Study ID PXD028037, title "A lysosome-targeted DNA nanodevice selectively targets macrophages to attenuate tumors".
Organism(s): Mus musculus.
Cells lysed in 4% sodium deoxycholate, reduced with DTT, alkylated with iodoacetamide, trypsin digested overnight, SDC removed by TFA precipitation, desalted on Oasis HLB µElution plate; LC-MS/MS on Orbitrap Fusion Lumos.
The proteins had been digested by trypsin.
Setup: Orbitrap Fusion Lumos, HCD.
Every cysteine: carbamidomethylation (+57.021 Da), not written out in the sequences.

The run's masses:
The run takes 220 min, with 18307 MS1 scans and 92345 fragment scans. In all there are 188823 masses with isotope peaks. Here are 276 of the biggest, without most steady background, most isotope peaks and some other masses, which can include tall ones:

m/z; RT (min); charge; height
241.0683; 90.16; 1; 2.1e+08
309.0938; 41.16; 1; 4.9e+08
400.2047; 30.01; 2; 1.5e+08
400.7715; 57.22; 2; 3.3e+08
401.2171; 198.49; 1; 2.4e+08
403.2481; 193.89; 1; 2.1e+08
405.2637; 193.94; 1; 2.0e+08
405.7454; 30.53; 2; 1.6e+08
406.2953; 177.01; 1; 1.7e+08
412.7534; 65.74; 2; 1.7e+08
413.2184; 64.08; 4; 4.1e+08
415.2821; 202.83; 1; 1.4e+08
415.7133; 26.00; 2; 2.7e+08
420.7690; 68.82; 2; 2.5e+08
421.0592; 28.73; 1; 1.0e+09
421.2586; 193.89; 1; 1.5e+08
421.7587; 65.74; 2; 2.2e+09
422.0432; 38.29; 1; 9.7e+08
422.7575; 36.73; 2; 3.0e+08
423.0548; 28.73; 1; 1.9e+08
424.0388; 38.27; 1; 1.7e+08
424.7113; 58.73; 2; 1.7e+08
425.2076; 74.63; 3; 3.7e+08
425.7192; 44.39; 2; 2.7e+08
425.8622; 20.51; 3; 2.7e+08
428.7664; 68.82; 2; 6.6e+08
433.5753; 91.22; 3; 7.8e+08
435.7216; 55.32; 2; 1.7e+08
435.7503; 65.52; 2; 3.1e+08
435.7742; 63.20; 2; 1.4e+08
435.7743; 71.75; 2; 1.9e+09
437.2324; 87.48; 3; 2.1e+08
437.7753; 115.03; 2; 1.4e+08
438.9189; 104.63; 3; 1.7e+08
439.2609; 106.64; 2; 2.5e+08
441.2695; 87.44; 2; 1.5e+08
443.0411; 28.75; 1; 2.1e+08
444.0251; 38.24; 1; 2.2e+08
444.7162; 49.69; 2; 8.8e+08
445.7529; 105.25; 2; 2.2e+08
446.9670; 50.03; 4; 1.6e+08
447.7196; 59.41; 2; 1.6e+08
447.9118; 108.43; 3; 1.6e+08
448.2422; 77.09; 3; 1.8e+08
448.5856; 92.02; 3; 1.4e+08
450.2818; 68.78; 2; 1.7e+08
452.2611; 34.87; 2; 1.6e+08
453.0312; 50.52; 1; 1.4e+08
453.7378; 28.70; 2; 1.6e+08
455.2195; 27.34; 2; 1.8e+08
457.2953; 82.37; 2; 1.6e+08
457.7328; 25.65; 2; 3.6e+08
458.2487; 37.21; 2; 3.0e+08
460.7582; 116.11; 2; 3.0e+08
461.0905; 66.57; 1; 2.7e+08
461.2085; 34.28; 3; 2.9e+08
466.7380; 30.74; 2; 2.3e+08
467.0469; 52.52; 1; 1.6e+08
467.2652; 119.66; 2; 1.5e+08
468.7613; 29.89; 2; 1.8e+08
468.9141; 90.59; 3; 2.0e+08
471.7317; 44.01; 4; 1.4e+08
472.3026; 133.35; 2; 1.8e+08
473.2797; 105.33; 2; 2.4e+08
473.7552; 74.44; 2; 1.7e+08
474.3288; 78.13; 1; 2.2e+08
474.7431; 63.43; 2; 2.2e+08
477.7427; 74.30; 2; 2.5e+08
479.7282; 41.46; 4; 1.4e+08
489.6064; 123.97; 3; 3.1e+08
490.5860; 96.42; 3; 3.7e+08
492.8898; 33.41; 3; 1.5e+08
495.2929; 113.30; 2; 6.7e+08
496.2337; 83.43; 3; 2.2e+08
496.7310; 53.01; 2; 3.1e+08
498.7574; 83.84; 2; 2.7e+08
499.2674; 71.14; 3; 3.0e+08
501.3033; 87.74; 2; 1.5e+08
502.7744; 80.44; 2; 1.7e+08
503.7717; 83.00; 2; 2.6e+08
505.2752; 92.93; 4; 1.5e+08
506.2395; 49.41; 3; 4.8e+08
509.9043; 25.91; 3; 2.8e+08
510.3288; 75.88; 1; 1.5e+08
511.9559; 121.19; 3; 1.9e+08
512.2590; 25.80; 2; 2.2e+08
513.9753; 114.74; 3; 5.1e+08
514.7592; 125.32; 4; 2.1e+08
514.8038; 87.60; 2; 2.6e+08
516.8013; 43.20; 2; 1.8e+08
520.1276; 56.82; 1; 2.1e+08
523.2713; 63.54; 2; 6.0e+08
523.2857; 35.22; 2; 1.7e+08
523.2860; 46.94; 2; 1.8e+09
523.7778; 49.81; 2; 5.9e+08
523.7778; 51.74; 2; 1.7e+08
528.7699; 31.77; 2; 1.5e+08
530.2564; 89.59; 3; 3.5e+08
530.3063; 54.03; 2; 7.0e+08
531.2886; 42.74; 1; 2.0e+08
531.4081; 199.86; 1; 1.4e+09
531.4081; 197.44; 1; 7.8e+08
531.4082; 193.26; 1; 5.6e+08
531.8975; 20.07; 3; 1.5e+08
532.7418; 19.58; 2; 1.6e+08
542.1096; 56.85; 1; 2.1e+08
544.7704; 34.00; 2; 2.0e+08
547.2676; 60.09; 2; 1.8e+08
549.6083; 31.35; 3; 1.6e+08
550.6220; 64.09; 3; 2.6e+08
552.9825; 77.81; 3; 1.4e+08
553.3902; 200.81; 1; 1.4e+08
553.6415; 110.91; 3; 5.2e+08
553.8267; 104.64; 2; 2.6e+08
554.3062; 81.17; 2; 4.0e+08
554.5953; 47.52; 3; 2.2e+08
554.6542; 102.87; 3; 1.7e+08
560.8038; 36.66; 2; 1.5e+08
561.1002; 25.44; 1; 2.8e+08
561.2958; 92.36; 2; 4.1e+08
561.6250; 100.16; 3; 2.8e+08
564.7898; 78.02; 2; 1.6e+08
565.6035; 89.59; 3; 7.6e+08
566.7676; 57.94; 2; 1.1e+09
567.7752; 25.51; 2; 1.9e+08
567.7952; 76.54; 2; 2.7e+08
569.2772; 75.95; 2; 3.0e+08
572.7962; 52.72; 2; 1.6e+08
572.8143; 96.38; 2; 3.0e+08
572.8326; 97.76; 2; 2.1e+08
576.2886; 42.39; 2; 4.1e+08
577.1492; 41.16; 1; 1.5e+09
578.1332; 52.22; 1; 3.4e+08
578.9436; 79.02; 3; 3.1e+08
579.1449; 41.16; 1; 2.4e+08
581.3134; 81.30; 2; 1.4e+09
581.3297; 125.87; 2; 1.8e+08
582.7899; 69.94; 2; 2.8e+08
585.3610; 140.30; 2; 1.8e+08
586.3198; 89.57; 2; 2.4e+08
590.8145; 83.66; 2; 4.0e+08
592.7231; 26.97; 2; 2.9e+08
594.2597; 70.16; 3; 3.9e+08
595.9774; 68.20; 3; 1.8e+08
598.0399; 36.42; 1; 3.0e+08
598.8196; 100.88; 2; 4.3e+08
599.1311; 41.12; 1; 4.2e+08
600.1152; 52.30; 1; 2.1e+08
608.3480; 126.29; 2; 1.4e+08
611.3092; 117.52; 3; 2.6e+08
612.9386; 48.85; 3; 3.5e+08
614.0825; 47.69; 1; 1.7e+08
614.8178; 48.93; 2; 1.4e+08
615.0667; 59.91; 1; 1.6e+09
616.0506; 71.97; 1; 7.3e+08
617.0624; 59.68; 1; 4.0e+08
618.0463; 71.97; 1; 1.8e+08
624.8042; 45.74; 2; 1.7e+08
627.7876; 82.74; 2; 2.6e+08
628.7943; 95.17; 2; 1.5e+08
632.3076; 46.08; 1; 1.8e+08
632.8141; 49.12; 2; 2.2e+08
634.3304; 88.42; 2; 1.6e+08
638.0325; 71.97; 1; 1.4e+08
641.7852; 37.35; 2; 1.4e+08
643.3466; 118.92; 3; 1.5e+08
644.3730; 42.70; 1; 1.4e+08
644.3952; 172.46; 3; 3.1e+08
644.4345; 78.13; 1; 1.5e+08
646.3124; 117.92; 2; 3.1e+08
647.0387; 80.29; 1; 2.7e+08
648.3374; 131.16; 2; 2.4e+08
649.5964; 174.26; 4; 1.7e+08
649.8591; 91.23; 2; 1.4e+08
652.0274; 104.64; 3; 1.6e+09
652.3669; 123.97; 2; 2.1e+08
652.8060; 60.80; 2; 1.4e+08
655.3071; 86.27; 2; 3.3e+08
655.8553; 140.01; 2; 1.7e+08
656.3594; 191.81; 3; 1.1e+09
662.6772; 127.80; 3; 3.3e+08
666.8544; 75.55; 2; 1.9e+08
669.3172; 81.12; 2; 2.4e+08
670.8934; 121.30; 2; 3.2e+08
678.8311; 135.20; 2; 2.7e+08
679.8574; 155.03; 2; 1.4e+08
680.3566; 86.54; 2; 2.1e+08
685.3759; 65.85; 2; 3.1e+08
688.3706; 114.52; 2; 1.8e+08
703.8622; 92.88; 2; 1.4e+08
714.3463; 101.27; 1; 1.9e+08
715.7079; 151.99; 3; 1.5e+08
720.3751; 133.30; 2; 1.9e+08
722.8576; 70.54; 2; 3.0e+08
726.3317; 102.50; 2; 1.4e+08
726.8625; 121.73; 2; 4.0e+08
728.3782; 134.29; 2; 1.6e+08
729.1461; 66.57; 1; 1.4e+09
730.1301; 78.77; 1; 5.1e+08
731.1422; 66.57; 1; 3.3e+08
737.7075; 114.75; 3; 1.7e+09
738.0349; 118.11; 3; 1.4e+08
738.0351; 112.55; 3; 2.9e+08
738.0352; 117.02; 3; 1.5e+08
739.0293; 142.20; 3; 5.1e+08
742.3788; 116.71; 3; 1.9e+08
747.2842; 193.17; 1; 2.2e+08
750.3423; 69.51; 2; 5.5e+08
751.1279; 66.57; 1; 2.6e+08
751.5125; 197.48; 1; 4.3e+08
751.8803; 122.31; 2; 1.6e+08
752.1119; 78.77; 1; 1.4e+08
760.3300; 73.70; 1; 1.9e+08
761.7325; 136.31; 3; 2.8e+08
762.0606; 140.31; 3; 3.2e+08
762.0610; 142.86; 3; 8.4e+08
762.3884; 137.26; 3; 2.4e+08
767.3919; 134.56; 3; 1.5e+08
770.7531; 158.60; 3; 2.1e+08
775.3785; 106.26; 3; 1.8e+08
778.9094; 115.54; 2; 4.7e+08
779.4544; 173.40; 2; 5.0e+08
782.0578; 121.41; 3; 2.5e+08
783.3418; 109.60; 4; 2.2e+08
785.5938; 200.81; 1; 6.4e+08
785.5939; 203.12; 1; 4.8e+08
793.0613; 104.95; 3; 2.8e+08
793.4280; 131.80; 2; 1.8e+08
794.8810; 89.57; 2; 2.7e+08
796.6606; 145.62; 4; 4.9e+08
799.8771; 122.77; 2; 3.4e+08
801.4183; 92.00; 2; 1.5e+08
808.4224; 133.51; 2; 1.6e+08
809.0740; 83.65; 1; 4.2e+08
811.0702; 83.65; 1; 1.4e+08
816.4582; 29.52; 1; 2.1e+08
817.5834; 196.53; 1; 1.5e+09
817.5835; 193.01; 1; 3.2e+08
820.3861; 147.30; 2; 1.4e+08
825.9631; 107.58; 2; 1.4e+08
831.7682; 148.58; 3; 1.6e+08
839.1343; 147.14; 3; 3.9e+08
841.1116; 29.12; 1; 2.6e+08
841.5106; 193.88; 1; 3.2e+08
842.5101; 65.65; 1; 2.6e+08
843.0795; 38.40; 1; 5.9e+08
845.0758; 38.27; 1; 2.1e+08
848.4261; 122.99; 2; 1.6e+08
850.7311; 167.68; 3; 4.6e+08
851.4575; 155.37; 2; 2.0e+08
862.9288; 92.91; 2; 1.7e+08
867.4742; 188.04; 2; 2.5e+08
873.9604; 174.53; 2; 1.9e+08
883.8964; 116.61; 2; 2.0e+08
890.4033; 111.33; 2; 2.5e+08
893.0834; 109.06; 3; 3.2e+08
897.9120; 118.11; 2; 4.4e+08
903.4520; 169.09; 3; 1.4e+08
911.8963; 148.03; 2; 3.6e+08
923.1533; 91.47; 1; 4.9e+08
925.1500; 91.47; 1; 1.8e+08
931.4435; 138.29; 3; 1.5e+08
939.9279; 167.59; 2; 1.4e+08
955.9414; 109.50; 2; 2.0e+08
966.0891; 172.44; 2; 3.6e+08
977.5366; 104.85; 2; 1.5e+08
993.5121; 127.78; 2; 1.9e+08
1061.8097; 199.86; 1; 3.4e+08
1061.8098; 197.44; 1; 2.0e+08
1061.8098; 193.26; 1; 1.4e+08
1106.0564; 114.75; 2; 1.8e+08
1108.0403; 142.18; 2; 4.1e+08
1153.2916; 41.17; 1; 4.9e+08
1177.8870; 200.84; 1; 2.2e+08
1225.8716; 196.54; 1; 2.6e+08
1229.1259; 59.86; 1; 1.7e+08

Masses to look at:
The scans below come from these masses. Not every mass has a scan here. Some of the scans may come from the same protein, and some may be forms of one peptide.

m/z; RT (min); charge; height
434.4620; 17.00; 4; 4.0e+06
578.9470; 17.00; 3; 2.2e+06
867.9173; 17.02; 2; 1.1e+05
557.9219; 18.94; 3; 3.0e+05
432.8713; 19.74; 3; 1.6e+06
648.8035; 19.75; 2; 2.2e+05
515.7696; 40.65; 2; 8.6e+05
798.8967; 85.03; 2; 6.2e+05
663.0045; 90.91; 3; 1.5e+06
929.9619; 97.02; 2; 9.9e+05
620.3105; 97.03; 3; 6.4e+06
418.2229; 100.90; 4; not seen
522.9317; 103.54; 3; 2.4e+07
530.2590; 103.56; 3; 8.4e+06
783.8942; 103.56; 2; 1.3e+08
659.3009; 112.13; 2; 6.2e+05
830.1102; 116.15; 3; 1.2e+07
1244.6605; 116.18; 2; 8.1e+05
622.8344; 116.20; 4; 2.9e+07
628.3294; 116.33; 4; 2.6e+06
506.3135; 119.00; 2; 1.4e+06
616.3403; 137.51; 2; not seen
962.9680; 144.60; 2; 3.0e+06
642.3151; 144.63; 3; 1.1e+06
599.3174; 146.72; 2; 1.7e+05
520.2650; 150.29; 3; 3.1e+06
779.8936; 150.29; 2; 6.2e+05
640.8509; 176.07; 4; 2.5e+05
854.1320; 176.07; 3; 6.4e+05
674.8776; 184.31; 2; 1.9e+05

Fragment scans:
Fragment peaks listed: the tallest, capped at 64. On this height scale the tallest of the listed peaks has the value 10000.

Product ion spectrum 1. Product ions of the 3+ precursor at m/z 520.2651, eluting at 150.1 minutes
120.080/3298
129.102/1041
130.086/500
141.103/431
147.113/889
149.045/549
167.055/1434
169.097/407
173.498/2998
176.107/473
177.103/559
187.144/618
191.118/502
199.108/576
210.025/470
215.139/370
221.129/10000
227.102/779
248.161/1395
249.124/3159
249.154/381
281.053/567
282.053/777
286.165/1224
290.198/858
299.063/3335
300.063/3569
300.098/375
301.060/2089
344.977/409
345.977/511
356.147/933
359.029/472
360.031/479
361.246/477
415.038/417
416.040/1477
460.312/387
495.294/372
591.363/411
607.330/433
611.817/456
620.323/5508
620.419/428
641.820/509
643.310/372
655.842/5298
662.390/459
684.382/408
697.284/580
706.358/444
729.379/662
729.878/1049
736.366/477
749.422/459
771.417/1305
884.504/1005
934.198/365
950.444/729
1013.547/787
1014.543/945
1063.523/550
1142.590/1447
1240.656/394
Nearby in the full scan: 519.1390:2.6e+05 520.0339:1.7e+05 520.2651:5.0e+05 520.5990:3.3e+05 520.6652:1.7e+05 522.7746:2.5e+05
Assigned peaks:
ion	m/z
y1	147.113
y2	248.161
y3	361.246
y4	460.312
y5	591.363
y6	662.390
y7	749.422
y9	1013.547
y10	1142.590
y11++	620.323
y12++	655.842
y13++	729.379
b2	249.124
b6	697.284
y1-H2O	129.102
y1-NH3	130.086
a2	221.129
AP-CO internal	141.103
AP internal	169.097
LT-CO internal	187.144
PE-CO internal	199.108
LT internal	215.139
PE internal	227.102
imm. F	120.080
y13++ iso1	729.878
y9 iso1	1014.543
Sequence: TFAPEEISAMVLTK with a sodium ion in place of a proton (+21.982 Da) (unlocalised)
Confidence: strong
Lower-ranked matches: nothing close
From: Endoplasmic reticulum chaperone BiP (Hspa5, P20029)

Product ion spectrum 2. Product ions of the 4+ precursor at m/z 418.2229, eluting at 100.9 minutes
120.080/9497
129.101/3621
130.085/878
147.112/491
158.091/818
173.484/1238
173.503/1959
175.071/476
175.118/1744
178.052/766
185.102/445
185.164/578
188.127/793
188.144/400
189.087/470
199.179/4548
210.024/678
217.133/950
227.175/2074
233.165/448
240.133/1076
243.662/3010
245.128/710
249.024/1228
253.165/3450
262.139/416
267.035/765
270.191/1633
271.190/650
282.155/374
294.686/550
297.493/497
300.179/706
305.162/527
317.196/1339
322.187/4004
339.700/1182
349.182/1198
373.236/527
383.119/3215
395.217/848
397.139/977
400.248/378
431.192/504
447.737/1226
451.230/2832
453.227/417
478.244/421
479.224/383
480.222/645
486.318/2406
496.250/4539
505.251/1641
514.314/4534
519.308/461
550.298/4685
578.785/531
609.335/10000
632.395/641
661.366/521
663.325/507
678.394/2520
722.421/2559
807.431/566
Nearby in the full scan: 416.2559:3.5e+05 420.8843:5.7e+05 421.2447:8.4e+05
Assigned peaks:
ion	m/z
y1	175.118
y2	322.187
y3	451.230
y4	550.298
y5	678.394
y5++	339.700
y6	807.431
y7++	447.737
y8++	505.251
y9++	578.785
b2	270.191
b4	514.314
y1-NH3	158.091
y2-NH3	305.162
y5-NH3	661.366
y6-H2O++	395.217
y8-H2O++	496.250
b2-NH3	253.165
a4	486.318
PF-CO internal	217.133
PF internal	245.128
imm. F	120.080
Sequence: IRPFFDSEKVEFR
Confidence: very strong
Lower-ranked matches: nothing close
From: Maestro heat-like repeat-containing protein family member 1 (Mroh1, E0CZ22)

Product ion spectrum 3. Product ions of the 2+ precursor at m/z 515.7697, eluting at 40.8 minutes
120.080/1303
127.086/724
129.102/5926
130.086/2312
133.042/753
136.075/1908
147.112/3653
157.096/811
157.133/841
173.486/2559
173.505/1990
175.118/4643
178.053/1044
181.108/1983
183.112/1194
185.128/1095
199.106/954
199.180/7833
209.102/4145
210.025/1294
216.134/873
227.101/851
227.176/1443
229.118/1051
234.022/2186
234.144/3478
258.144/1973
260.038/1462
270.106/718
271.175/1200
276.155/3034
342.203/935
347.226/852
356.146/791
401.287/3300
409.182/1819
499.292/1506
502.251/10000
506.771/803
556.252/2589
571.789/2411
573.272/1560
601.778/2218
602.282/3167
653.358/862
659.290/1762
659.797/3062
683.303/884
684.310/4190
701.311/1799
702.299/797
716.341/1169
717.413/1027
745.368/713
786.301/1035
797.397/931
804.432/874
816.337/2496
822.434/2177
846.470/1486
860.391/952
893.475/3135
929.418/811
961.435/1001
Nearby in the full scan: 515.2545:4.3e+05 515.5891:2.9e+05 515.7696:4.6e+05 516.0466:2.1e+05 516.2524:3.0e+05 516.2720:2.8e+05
Assigned peaks:
ion	m/z
y1	147.112
y2	234.144
y3	347.226
y7	822.434
y8	893.475
b2	209.102
b4	409.182
b5	556.252
b6	684.310
b7	797.397
y1-H2O	129.102
y1-NH3	130.086
y2-H2O	216.134
y7-H2O	804.432
a2	181.108
precursor-H2O++	506.771
imm. F	120.080
Sequence: HAEAFQISK
Confidence: very strong
Lower-ranked matches: nothing close
From: Maestro heat-like repeat-containing protein family member 1 (Mroh1, E0CZ22)

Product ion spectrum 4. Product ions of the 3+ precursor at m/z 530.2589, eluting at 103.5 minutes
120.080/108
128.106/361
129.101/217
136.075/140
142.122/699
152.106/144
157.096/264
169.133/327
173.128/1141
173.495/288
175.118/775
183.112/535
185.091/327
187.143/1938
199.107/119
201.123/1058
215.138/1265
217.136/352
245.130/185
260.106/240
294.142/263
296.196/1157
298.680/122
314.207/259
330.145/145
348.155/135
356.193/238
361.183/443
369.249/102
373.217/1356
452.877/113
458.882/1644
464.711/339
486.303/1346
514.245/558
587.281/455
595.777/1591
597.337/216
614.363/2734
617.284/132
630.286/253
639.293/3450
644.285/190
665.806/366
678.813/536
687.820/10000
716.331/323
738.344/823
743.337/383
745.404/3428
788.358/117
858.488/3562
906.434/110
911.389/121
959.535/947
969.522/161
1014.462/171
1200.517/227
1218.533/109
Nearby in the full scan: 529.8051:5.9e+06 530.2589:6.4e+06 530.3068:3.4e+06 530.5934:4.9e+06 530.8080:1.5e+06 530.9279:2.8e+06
Assigned peaks: none
Sequence: none found

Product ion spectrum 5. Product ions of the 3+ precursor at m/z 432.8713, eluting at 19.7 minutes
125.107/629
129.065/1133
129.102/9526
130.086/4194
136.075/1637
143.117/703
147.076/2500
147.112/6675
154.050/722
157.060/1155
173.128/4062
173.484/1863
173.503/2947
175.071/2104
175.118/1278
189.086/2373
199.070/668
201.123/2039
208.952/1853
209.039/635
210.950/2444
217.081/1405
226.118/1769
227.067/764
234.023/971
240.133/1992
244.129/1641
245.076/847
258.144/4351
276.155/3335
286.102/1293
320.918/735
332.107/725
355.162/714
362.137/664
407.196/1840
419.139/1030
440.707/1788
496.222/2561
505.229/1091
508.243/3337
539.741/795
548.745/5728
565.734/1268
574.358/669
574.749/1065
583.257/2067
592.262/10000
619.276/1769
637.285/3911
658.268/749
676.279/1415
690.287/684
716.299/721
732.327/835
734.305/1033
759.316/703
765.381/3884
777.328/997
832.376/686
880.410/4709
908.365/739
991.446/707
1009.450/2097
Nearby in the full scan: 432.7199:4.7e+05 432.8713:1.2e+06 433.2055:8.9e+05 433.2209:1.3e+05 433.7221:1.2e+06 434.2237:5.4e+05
Assigned peaks:
ion	m/z
y1	147.112
y2	276.155
y3	407.196
y4	508.243
y5	637.285
y6	765.381
y7	880.410
y7++	440.707
y8	1009.450
y8++	505.229
y9++	548.745
y10++	592.262
b2	201.123
y1-H2O	129.102
y1-NH3	130.086
y2-H2O	258.144
y5-H2O	619.276
y8-H2O	991.446
y8-H2O++	496.222
y9-H2O++	539.741
y10-H2O++	583.257
a2	173.128
SS-CO internal	147.076
SS-H2O internal	157.060
SS internal	175.071
SE-CO internal	189.086
SE-H2O internal	199.070
SE internal	217.081
ED-H2O internal	227.067
DK internal	244.129
ED internal	245.076
SED internal	332.107
ETM internal	362.137
SSED internal	419.139
Sequence: LSSEDKETMEK
Confidence: very strong
Lower-ranked matches: nothing close
From: Endoplasmic reticulum chaperone BiP (Hspa5, P20029)

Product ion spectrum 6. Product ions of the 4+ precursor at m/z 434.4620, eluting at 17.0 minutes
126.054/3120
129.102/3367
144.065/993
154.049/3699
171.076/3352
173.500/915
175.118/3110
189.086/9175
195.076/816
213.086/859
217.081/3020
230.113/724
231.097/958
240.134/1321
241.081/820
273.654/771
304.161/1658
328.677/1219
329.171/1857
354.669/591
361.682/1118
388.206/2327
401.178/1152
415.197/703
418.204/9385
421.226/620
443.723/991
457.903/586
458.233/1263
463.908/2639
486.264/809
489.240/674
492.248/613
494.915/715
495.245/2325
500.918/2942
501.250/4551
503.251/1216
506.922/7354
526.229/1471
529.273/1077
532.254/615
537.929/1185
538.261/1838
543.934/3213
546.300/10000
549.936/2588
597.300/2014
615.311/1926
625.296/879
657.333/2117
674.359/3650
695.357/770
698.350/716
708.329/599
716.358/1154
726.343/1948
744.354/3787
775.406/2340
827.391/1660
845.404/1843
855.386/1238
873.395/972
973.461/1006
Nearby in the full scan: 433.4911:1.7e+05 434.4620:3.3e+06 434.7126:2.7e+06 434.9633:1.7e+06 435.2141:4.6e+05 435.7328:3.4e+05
Assigned peaks:
ion	m/z
y1	175.118
y2	304.161
y3	418.204
y4	546.300
y4++	273.654
y5	674.359
y6	775.406
y6++	388.206
y8++	503.251
y11++	695.357
y11+++	463.908
y12+++	506.922
y13+++	549.936
b2	217.081
y3-NH3	401.178
y4-NH3	529.273
y5-NH3	657.333
y5-H2O++	328.677
y5-NH3++	329.171
y7-H2O++	443.723
a2	189.086
TE-H2O internal	213.086
TQ internal	230.113
TE internal	231.097
EER internal	415.197
ERVT internal	486.264
Sequence: SEEERVTETQKNER
Confidence: very strong
Lower-ranked matches: nothing close
From: Radixin (Rdx, P26043)

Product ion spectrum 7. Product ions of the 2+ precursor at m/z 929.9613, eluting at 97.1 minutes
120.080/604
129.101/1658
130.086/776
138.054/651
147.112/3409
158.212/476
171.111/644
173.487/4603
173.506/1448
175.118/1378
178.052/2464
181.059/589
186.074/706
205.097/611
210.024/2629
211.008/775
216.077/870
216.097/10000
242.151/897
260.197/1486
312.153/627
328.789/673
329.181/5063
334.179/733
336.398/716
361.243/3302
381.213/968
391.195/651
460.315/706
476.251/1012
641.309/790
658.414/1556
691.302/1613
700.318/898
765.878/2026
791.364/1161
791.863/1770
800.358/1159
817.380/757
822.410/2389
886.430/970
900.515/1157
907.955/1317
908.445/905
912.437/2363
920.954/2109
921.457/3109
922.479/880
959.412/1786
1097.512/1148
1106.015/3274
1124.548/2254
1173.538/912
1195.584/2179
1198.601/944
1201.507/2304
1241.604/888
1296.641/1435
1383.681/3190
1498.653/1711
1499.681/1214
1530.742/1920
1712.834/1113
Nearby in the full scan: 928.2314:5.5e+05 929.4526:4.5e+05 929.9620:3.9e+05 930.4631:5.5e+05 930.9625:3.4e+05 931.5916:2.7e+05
Assigned peaks:
ion	m/z
y1	147.112
y2	260.197
y3	361.243
y4	460.315
y6	658.414
y8	900.515
y10	1124.548
y11	1195.584
y12	1296.641
y13	1383.681
y14	1530.742
y14++	765.878
y16++	886.430
b2	216.097
b3	329.181
b4	476.251
b8	822.410
b9	959.412
b11	1201.507
b14	1498.653
b16	1712.834
y1-H2O	129.101
y1-NH3	130.086
b3-NH3	312.153
precursor-H2O++	920.954
precursor-NH3++	921.457
QI internal	242.151
imm. F	120.080
Sequence: SQIFSTASDNQPTVTIK plus a sodium ion in place of a proton (+21.982 Da), site not determined
Confidence: strong
Lower-ranked matches: nothing close
From: Endoplasmic reticulum chaperone BiP (Hspa5, P20029)

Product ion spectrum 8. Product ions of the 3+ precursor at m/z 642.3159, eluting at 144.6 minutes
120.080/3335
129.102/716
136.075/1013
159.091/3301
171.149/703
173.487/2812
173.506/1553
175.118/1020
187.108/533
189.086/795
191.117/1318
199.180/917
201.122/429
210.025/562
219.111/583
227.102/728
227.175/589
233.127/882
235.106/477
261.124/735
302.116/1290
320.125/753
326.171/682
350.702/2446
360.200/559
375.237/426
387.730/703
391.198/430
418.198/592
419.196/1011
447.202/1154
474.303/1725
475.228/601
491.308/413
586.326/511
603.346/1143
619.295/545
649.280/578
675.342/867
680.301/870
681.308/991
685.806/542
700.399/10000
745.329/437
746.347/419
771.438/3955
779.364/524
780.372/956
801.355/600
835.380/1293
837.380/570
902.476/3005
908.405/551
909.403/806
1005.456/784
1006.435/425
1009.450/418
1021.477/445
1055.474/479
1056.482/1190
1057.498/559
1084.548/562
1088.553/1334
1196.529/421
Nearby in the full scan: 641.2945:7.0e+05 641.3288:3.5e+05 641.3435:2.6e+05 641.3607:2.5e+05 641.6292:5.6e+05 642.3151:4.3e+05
Assigned peaks:
ion	m/z
y1	175.118
y3	375.237
y4	474.303
y5	603.346
y6	700.399
y6++	350.702
y7	771.438
y8	902.476
y9	1088.553
b2	189.086
b3	320.125
b4	419.196
b8	837.380
b3-H2O	302.116
b9-H2O	1005.456
a4	391.198
VT internal	201.122
PE internal	227.102
PY-CO internal	233.127
PY internal	261.124
PEV internal	326.171
PYW internal	447.202
PYWMA internal	649.280
imm. Y	136.075
imm. W	159.091
Sequence: STMVGTPYWMAPEVVTR
Confidence: very strong
Lower-ranked matches: nothing close
From: Serine/threonine-protein kinase PAK 2 (Pak2, Q8CIN4) (or a close relative)

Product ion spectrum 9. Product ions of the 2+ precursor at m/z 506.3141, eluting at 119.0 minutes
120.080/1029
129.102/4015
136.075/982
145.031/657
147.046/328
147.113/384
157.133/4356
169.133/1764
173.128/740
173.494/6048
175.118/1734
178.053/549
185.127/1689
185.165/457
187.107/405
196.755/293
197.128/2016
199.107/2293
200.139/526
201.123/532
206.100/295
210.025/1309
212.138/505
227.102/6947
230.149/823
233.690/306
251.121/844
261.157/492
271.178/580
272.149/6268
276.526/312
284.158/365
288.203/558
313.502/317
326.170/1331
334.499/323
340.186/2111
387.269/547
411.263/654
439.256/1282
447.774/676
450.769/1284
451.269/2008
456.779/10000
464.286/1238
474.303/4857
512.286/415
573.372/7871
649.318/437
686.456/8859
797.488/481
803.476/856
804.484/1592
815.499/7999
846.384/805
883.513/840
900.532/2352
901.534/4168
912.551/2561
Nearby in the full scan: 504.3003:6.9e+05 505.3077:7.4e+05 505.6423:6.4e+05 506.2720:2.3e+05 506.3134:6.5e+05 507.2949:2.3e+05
Assigned peaks:
ion	m/z
y1	175.118
y2	288.203
y3	387.269
y4	474.303
y5	573.372
y6	686.456
y7	815.499
y8	912.551
y8++	456.779
b2	197.128
b3	326.170
b4	439.256
y2-NH3	271.178
y7-H2O	797.488
y8-H2O++	447.774
a2	169.133
a4	411.263
VS internal	187.107
PE-CO internal	199.107
PE internal	227.102
PEI internal	340.186
Sequence: VPEIVSVLR
Confidence: very strong
Lower-ranked matches: nothing close
From: Maestro heat-like repeat-containing protein family member 1 (Mroh1, E0CZ22)

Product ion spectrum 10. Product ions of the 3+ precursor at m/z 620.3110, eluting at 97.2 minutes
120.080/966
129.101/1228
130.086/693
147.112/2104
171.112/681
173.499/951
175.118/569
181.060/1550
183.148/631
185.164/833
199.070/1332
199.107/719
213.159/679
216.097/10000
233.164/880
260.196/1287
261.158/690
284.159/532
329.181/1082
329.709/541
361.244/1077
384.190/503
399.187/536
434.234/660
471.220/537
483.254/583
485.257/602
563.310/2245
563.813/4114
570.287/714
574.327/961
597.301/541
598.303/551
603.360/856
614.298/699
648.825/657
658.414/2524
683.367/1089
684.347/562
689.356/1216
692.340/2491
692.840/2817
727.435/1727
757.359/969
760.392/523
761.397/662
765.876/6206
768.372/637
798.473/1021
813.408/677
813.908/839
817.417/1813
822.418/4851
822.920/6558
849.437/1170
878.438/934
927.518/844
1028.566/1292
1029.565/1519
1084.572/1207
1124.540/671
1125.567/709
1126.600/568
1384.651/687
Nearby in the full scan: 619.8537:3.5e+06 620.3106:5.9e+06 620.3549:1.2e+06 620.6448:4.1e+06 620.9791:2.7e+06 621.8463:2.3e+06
Same neutral mass as scan 7, at another charge and at about the same time. Shared peaks include that scan's b2, b3, y1, y2, y3, y6, y10 and y14++.
Assigned peaks:
ion	m/z
y1	147.112
y2	260.196
y3	361.244
y6	658.414
y6++	329.709
y10	1124.540
y11++	598.303
y12++	648.825
y13++	692.340
y14++	765.876
y15++	822.418
b2	216.097
b3	329.181
y1-H2O	129.101
y1-NH3	130.086
y14-NH3++	757.359
y15-H2O++	813.408
y15-NH3++	813.908
b2-NH3	199.070
precursor-H2O+++	614.298
PT-CO internal	171.112
PT internal	199.107
IF-CO internal	233.164
IF internal	261.158
imm. F	120.080
y13++ iso1	692.840
y15++ iso1	822.920
Sequence: SQIFSTASDNQPTVTIK and a sodium ion in place of a proton (+21.982 Da), position not fixed by the fragments
Confidence: strong
Lower-ranked matches: nothing close
From: Endoplasmic reticulum chaperone BiP (Hspa5, P20029)

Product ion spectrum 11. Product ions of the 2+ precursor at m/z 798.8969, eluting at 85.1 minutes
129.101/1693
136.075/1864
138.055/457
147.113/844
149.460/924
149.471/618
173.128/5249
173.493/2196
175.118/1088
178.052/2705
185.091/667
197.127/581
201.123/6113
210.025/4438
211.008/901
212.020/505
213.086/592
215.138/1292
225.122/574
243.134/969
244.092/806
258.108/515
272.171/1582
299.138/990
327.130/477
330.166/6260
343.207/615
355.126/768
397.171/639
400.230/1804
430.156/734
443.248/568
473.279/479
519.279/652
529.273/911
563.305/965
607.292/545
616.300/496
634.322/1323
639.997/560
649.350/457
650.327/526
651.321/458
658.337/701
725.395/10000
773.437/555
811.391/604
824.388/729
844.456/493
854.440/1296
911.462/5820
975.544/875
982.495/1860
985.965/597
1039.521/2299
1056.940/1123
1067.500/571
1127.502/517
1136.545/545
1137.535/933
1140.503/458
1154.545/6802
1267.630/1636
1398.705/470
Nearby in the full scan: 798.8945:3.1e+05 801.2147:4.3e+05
Assigned peaks:
ion	m/z
y1	175.118
y2	272.171
y3	343.207
y4	400.230
y5	529.273
y7	725.395
y8	854.440
y9	911.462
y10	982.495
y11	1039.521
y12	1154.545
y13	1267.630
y13++	634.322
b2	201.123
b3	330.166
b4	443.248
y12-H2O	1136.545
y12-NH3	1137.535
a2	173.128
PV internal	197.127
LE-CO internal	215.138
LE-H2O internal	225.122
LE internal	243.134
N(+0.98)GA internal	244.092
AGE internal	258.108
Sequence: SLELN(+0.98)GAGEPVEGAPR
Confidence: very strong
Lower-ranked matches: nothing close
From: Striatin-4 (Strn4, P58404)

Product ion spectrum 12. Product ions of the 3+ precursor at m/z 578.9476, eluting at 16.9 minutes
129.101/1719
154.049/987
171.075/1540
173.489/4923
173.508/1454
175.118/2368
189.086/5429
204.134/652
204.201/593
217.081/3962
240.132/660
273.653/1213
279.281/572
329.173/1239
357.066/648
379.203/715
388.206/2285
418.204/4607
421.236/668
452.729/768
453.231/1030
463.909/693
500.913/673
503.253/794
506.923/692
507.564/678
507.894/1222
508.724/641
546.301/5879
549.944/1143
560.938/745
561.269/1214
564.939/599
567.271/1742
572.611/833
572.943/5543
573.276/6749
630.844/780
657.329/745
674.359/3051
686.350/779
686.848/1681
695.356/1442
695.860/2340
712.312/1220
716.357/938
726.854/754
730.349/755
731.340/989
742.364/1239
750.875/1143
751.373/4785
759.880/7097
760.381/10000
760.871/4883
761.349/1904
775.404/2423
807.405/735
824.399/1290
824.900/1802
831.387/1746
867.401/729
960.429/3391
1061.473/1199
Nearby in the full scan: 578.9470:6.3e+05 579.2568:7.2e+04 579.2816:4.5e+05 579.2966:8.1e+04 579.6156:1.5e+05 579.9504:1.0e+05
Same neutral mass as scan 6, at another charge and at about the same time. Recurring here: that scan's y4++, y5, y6, y6++, y8++, y11++, y11+++ and y12+++.
Assigned peaks:
ion	m/z
y1	175.118
y3	418.204
y4	546.301
y4++	273.653
y5	674.359
y6	775.404
y6++	388.206
y7++	452.729
y8++	503.253
y10++	630.844
y11++	695.356
y11+++	463.909
y12++	759.880
y12+++	506.923
y13++	824.399
b2	217.081
b7	831.387
b8	960.429
b9	1061.473
y5-NH3	657.329
y5-NH3++	329.173
y6-H2O++	379.203
y11-H2O++	686.350
y11-NH3++	686.848
y12-H2O++	750.875
y12-NH3++	751.373
a2	189.086
precursor-H2O+++	572.943
precursor-NH3+++	573.276
y11++ iso1	695.860
y12++ iso1	760.381
y13++ iso1	824.900
Sequence: SEEERVTETQKNER
Confidence: very strong
Lower-ranked matches: nothing close
From: Radixin (Rdx, P26043)

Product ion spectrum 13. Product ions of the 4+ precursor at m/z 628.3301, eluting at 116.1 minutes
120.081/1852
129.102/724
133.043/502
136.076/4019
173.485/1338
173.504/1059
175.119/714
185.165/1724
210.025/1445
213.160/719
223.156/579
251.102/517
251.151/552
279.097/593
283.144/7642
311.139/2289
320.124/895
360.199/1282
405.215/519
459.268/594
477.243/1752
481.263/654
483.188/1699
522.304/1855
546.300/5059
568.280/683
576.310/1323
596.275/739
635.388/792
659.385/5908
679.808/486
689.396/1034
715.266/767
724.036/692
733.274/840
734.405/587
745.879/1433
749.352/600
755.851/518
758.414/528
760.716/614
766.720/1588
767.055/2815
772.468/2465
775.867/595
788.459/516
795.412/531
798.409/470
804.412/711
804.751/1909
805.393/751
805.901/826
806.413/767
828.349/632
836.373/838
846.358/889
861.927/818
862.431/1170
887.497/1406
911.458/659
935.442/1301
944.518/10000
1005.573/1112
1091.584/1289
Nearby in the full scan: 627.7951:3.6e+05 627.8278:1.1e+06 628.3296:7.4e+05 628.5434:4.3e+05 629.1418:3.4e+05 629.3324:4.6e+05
Assigned peaks:
ion	m/z
y1	175.119
y5	477.243
y6	576.310
y7	689.396
y8	788.459
y21+++	766.720
y22+++	804.412
b2	213.160
b15++	861.927
b16++	911.458
a2	185.165
y21+++ iso1	767.055
y22+++ iso1	804.751
b15++ iso1	862.431
Sequence: VLEDSDLKKSDIDEIVLVGGSTR and a sodium ion in place of a proton (+21.982 Da), position not fixed by the fragments
Confidence: weak
Lower-ranked matches: nothing close
From: Endoplasmic reticulum chaperone BiP (Hspa5, P20029), if the peptide is right

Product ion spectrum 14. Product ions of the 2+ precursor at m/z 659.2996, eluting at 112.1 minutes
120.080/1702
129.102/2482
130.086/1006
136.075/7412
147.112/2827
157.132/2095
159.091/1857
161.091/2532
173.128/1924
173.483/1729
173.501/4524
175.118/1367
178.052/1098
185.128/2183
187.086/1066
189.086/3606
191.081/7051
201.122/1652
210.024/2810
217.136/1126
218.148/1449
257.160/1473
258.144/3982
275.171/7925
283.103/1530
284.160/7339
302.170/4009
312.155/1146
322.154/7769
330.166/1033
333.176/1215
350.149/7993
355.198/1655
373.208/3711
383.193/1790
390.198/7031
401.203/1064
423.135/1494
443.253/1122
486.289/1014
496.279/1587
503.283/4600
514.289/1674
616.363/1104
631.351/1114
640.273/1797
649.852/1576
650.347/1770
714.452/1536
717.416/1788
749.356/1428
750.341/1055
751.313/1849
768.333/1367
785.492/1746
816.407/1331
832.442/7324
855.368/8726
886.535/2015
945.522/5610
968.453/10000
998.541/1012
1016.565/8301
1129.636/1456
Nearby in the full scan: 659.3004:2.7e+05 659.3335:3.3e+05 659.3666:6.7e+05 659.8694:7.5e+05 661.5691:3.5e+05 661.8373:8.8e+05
Assigned peaks:
ion	m/z
y1	147.112
y2	218.148
y3	333.176
y5	640.273
y6	768.333
y7	855.368
y8	968.453
b2	350.149
y1-H2O	129.102
y1-NH3	130.086
y2-NH3	201.122
y6-NH3	751.313
a2	322.154
CFD internal	423.135
imm. F	120.080
imm. Y	136.075
imm. W	159.091
Sequence: YWLSQCFDAK
Confidence: very strong
Lower-ranked matches: nothing close
From: Ubiquitin-associated and SH3 domain-containing protein B (Ubash3b, Q8BGG7)

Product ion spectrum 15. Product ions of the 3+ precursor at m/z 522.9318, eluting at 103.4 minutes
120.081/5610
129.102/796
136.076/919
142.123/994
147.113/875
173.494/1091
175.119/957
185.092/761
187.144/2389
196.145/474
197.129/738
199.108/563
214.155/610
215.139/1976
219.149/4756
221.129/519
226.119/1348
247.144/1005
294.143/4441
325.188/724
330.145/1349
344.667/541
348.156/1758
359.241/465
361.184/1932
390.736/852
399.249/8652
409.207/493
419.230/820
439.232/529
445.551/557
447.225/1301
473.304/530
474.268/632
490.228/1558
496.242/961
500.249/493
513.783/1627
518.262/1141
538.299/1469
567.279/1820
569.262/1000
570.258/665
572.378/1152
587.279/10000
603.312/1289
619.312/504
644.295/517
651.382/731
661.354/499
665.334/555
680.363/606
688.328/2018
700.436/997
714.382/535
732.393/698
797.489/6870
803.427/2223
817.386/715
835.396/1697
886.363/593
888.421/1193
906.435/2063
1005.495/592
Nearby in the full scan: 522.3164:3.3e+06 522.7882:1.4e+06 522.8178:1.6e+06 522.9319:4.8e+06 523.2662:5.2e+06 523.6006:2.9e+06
Assigned peaks:
ion	m/z
y1	175.119
y3	361.184
y4	490.228
y5	587.279
y5++	294.143
y6	688.328
y6++	344.667
y7	835.396
y8	906.435
y9	1005.495
b2	215.139
b6	661.354
b7	732.393
y5-NH3	570.258
y7-H2O	817.386
y8-H2O	888.421
b2-H2O	197.129
b7-H2O	714.382
a2	187.144
PS internal	185.092
TP internal	199.108
PSY-H2O internal	330.145
PSY internal	348.156
VAFT internal	419.230
PSYV internal	447.225
PSYVA internal	518.262
PSYVAF internal	665.334
imm. F	120.081
imm. Y	136.076
Sequence: ITPSYVAFTPEGER
Confidence: very strong
Lower-ranked matches: nothing close
From: Endoplasmic reticulum chaperone BiP (Hspa5, P20029)

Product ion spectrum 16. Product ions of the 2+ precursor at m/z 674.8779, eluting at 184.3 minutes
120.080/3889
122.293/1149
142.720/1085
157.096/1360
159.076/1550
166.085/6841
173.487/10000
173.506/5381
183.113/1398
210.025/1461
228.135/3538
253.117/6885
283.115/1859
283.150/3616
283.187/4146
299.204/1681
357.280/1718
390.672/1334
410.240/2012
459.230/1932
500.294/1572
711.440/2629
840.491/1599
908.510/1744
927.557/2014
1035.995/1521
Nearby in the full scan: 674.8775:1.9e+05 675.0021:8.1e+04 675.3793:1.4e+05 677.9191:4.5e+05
Assigned peaks:
ion	m/z
y1	166.085
y2	253.117
b2	157.096
b3	228.135
b8	711.440
b10-H2O	908.510
imm. F	120.080
Sequence: VGAVASLIQSVASF
Confidence: strong
Lower-ranked matches: nothing close
From: Carboxypeptidase Q (Cpq, Q9WVJ3)

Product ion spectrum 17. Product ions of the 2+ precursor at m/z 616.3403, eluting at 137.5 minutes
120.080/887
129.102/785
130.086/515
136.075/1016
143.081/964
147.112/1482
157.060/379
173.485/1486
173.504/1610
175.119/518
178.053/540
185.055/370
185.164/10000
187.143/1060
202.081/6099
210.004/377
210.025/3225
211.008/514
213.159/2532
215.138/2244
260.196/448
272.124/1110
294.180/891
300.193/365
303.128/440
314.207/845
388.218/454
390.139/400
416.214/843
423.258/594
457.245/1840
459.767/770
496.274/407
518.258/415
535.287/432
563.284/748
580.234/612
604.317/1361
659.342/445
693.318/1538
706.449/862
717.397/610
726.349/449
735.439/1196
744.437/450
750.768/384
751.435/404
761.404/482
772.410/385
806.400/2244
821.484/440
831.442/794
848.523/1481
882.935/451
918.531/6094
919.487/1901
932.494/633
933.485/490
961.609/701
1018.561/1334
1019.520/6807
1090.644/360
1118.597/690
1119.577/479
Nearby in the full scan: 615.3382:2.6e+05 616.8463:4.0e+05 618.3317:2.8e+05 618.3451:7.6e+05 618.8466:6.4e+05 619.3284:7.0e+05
Assigned peaks:
ion	m/z
y1	147.112
y2	294.180
y3	457.245
y4	604.317
y5	717.397
y6	831.442
y7	932.494
y8	1019.520
y9	1118.597
b2	213.159
b3	300.193
y1-H2O	129.102
y1-NH3	130.086
a2	185.164
STN internal	303.128
STNL internal	416.214
imm. F	120.080
imm. Y	136.075
Sequence: LVSTNLFYFK
Confidence: very strong
Lower-ranked matches: nothing close
From: Maestro heat-like repeat-containing protein family member 1 (Mroh1, E0CZ22)
Probably mixed in: AAEILYQLALK (2+, m/z 616.87): b2 143.081, y2 260.196, b3 272.124, y6 735.439, y7 848.523, y8 961.609, y9 1090.644

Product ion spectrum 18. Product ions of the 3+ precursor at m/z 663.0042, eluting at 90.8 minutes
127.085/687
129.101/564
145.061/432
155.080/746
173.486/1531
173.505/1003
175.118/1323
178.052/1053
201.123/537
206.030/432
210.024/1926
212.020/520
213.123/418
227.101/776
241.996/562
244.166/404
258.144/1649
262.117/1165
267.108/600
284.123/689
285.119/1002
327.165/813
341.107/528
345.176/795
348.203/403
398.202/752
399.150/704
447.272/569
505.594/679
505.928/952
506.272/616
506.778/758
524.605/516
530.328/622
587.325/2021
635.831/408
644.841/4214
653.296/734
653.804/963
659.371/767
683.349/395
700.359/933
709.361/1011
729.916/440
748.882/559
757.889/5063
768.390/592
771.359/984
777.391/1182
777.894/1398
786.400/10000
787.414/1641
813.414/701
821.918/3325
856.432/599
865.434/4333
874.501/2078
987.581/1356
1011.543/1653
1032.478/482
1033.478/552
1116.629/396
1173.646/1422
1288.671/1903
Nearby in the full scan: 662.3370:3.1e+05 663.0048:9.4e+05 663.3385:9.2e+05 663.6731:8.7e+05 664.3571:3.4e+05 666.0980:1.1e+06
Assigned peaks:
ion	m/z
y1	175.118
y4	530.328
y5	659.371
y7	874.501
y8	987.581
y9	1116.629
y10	1173.646
y10++	587.325
y11	1288.671
y11++	644.841
y12++	709.361
y13++	757.889
y14++	786.400
y15++	821.918
y16++	865.434
b2	145.061
b3	258.144
b4	345.176
y11-H2O++	635.831
y12-H2O++	700.359
y13-H2O++	748.882
y14-H2O++	777.391
y14-NH3++	777.894
y16-H2O++	856.432
b4-H2O	327.165
b5-H2O	398.202
GP-CO internal	127.085
GP internal	155.080
LS internal	201.123
PE internal	227.101
GPE internal	284.123
GPEN(+0.98) internal	399.150
Sequence: SGLSAGPEN(+0.98)GELSKEELIR
Confidence: very strong
Lower-ranked matches: nothing close
From: Signal recognition particle receptor subunit alpha (Srpra, Q9DBG7)

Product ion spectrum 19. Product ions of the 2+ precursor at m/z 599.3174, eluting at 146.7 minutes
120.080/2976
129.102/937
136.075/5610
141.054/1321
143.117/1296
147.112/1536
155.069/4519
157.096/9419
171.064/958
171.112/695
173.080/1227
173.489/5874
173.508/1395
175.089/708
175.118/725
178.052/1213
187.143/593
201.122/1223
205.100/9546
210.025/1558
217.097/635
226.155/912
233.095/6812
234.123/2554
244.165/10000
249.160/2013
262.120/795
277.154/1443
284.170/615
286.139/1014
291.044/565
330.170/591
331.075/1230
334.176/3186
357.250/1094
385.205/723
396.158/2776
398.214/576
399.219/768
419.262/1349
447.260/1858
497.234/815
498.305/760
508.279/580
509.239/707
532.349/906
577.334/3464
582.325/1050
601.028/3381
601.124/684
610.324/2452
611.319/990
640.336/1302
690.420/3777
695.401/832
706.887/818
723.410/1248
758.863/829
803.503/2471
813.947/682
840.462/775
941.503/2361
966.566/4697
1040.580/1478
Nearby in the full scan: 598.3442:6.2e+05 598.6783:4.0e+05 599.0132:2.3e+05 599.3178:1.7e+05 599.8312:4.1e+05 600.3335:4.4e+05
Assigned peaks: none
Sequence: not identified
A peptide near this m/z would explain some peaks: TMYLLGYIPK (2+, m/z 599.83): y1 147.112, b2 233.095, y2 244.165, y3 357.250, b3 396.158, b4 509.239, y5 577.334, y6 690.420, y7 803.503, y8 966.566

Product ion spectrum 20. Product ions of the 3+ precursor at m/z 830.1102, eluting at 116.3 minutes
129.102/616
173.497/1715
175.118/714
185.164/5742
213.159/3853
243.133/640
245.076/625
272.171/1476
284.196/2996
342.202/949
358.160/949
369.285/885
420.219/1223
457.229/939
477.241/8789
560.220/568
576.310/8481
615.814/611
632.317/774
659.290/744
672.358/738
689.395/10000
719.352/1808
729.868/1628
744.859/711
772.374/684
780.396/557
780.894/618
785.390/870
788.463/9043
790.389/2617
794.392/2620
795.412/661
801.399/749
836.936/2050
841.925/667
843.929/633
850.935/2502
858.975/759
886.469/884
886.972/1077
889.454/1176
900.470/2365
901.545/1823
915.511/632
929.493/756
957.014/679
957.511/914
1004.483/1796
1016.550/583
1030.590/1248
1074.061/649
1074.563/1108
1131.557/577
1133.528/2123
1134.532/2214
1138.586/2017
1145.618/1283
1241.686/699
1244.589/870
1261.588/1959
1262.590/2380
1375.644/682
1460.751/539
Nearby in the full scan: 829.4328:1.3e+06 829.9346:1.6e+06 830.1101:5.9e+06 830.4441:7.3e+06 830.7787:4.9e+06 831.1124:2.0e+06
Assigned peaks:
ion	m/z
y1	175.118
y4	420.219
y5	477.241
y6	576.310
y7	689.395
y8	788.463
y9	901.545
y10	1030.590
y11	1145.618
y14	1460.751
y16++	858.975
y17++	915.511
y19++	1016.550
y20++	1074.061
y21++	1138.586
b2	213.159
b3	342.202
b4	457.229
b6	659.290
b7	772.374
b8	900.470
b11++	615.814
b12++	672.358
b13++	729.868
b14++	794.392
b15++	850.935
b17++	957.014
y12-NH3	1241.686
b14-H2O++	785.390
b15-H2O++	841.925
a2	185.164
LE internal	243.133
ED internal	245.076
LED internal	358.160
b17++ iso1	957.511
y20++ iso1	1074.563
Sequence: VLEDSDLKKSDIDEIVLVGGSTR
Confidence: very strong
Lower-ranked matches: nothing close
From: Endoplasmic reticulum chaperone BiP (Hspa5, P20029)

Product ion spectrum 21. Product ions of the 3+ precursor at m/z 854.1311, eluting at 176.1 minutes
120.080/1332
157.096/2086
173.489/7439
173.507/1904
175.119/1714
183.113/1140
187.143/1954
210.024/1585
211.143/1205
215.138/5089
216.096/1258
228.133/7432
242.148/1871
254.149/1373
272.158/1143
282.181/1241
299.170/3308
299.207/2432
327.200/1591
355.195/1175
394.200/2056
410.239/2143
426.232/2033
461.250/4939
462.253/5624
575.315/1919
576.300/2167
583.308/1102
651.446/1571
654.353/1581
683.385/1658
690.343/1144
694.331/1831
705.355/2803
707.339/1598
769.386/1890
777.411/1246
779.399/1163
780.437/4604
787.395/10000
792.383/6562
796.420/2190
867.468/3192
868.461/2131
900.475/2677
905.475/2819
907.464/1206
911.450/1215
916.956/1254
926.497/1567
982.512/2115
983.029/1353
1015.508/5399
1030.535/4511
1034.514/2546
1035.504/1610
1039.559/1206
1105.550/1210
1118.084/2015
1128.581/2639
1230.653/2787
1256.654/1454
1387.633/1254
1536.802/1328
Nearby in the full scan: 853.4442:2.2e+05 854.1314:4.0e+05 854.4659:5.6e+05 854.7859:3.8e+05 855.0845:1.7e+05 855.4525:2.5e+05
Assigned peaks:
ion	m/z
y6	683.385
y7	780.437
y8	867.468
y9	1030.535
y11	1230.653
b2	157.096
b3	228.133
b4	327.200
y17-NH3++	916.956
a4	299.207
imm. F	120.080
Sequence: VGAVASLIQSVASFSIYSPHTGIQK
Confidence: strong
Lower-ranked matches: nothing close
From: Carboxypeptidase Q (Cpq, Q9WVJ3)
Probably mixed in: TLLPLLLESSTESAAEISSNSLER (3+, m/z 854.12): y1 175.119, b2 215.138, b6 651.446, y6 705.355, y7 792.383, y8 905.475, y9 1034.514, y10 1105.550

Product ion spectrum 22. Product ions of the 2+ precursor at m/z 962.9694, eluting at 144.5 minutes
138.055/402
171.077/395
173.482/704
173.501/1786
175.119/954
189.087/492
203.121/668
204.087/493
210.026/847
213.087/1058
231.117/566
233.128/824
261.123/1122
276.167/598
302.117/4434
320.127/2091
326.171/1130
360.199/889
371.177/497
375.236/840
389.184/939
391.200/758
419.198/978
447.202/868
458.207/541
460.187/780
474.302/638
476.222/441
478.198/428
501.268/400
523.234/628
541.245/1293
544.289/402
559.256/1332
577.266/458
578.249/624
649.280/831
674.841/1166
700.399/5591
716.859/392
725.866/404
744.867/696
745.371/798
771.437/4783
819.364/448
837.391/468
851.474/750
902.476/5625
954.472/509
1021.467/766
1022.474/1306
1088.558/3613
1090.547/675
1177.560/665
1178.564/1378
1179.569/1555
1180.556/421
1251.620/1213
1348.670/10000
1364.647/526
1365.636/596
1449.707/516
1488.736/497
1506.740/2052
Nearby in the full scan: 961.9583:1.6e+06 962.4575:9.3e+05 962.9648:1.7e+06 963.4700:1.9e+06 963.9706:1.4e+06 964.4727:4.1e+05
The same neutral mass as scan 8, in a different charge state and at about the same time. Recurring here: scan 8's b4, y1, y3, y4, y6, y7, y8 and y9.
Assigned peaks:
ion	m/z
y1	175.119
y2	276.167
y3	375.236
y4	474.302
y6	700.399
y7	771.437
y8	902.476
y9	1088.558
y10	1251.620
y11	1348.670
y11++	674.841
y12	1449.707
y13	1506.740
b2	189.087
b3	320.127
b4	419.198
b5	476.222
b6	577.266
y13-H2O	1488.736
y13-H2O++	744.867
b2-H2O	171.077
b3-H2O	302.117
b5-H2O	458.207
b6-H2O	559.256
b8-H2O	819.364
a4	391.200
MV-CO internal	203.121
MV internal	231.117
PY-CO internal	233.128
PY internal	261.123
PEV internal	326.171
TMVG internal	389.184
PYW internal	447.202
PYWMA internal	649.280
y13-H2O++ iso1	745.371
Sequence: STMVGTPYWMAPEVVTR
Confidence: very strong
Lower-ranked matches: nothing close
From: Serine/threonine-protein kinase PAK 2 (Pak2, Q8CIN4) (or a close relative)

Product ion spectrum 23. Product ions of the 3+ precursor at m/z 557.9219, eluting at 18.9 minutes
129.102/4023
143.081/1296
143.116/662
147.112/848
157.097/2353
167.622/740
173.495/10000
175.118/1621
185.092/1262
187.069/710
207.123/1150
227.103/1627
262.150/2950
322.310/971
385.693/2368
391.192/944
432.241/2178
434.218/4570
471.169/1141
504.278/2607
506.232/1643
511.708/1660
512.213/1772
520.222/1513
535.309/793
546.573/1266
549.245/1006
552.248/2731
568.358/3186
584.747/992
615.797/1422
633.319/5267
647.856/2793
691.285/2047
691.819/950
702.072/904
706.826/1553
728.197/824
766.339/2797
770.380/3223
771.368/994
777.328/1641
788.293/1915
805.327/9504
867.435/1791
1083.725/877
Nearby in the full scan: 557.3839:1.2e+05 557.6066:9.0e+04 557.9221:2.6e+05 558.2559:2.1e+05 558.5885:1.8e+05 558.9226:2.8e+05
Assigned peaks:
ion	m/z
y1	175.118
y2	262.150
y3	391.192
y4	504.278
y5	633.319
y6	770.380
y6++	385.693
y7	867.435
y7++	434.218
b6	691.285
b7	805.327
b9++	520.222
b10++	584.747
b7-NH3	788.293
b9-NH3++	511.708
a7	777.328
precursor-NH3+++	552.248
b9-NH3++ iso1	512.213
Sequence: RCTSEGNPHELESR
Confidence: very strong
Lower-ranked matches: nothing close
From: Striatin-4 (Strn4, P58404)

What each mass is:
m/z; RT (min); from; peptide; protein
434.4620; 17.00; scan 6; SEEERVTETQKNER; Rdx
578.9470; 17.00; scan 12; SEEERVTETQKNER; Rdx
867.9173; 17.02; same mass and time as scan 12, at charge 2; SEEERVTETQKNER; Rdx
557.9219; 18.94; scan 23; RCTSEGNPHELESR; Strn4
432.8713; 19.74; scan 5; LSSEDKETMEK; Hspa5
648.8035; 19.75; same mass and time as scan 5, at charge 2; LSSEDKETMEK; Hspa5
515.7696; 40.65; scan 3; HAEAFQISK; Mroh1
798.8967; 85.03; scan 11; SLELN(+0.98)GAGEPVEGAPR; Strn4
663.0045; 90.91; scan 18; SGLSAGPEN(+0.98)GELSKEELIR; Srpra
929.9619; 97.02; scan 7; SQIFSTASDNQPTVTIK, carrying a sodium ion in place of a proton (+21.982 Da) at an undetermined site; Hspa5
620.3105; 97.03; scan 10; SQIFSTASDNQPTVTIK and a sodium ion in place of a proton (+21.982 Da), position not fixed by the fragments; Hspa5
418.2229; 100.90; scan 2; IRPFFDSEKVEFR; Mroh1
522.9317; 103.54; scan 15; ITPSYVAFTPEGER; Hspa5
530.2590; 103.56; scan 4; no label; -
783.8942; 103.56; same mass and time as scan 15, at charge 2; ITPSYVAFTPEGER; Hspa5
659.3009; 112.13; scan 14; YWLSQCFDAK; Ubash3b
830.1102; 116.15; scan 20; VLEDSDLKKSDIDEIVLVGGSTR; Hspa5
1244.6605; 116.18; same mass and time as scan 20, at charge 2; VLEDSDLKKSDIDEIVLVGGSTR; Hspa5
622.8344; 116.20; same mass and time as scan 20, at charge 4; VLEDSDLKKSDIDEIVLVGGSTR; Hspa5
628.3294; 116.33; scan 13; VLEDSDLKKSDIDEIVLVGGSTR plus a sodium ion in place of a proton (+21.982 Da), site not determined (only a guess); Hspa5, if the peptide is right
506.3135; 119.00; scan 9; VPEIVSVLR; Mroh1
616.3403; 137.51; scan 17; LVSTNLFYFK; Mroh1
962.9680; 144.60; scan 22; STMVGTPYWMAPEVVTR; Pak2 (or a close relative)
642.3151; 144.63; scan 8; STMVGTPYWMAPEVVTR; Pak2 (or a close relative)
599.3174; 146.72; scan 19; no label; -
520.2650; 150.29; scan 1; TFAPEEISAMVLTK with a sodium ion in place of a proton (+21.982 Da) (unlocalised); Hspa5
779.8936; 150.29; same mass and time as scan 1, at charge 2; TFAPEEISAMVLTK with a sodium ion in place of a proton (+21.982 Da) (unlocalised); Hspa5
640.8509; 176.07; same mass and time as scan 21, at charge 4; VGAVASLIQSVASFSIYSPHTGIQK; Cpq
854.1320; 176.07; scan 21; VGAVASLIQSVASFSIYSPHTGIQK; Cpq
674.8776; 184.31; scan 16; VGAVASLIQSVASF; Cpq

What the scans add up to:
- Scans 1, 5, 7, 10, 15 and 20: 5 peptides of Endoplasmic reticulum chaperone BiP (Hspa5, P20029). These scans cover residues 62-75, 140-153, 346-368, 449-465 and 587-597 of its 655 residues. Scan 13 may belong here too.
- Scans 2, 3, 9 and 17: 4 peptides of Maestro heat-like repeat-containing protein family member 1 (Mroh1, E0CZ22). These scans cover residues 277-285, 1091-1099, 1453-1465 and 1567-1576 of its 1640 residues.
- Scans 11 and 23: 2 peptides of Striatin-4 (Strn4, P58404). These scans cover residues 206-221 and 336-349 of its 760 residues.
- Scans 16 and 21: 2 peptides of Carboxypeptidase Q (Cpq, Q9WVJ3). These scans cover residues 195-219 of its 470 residues.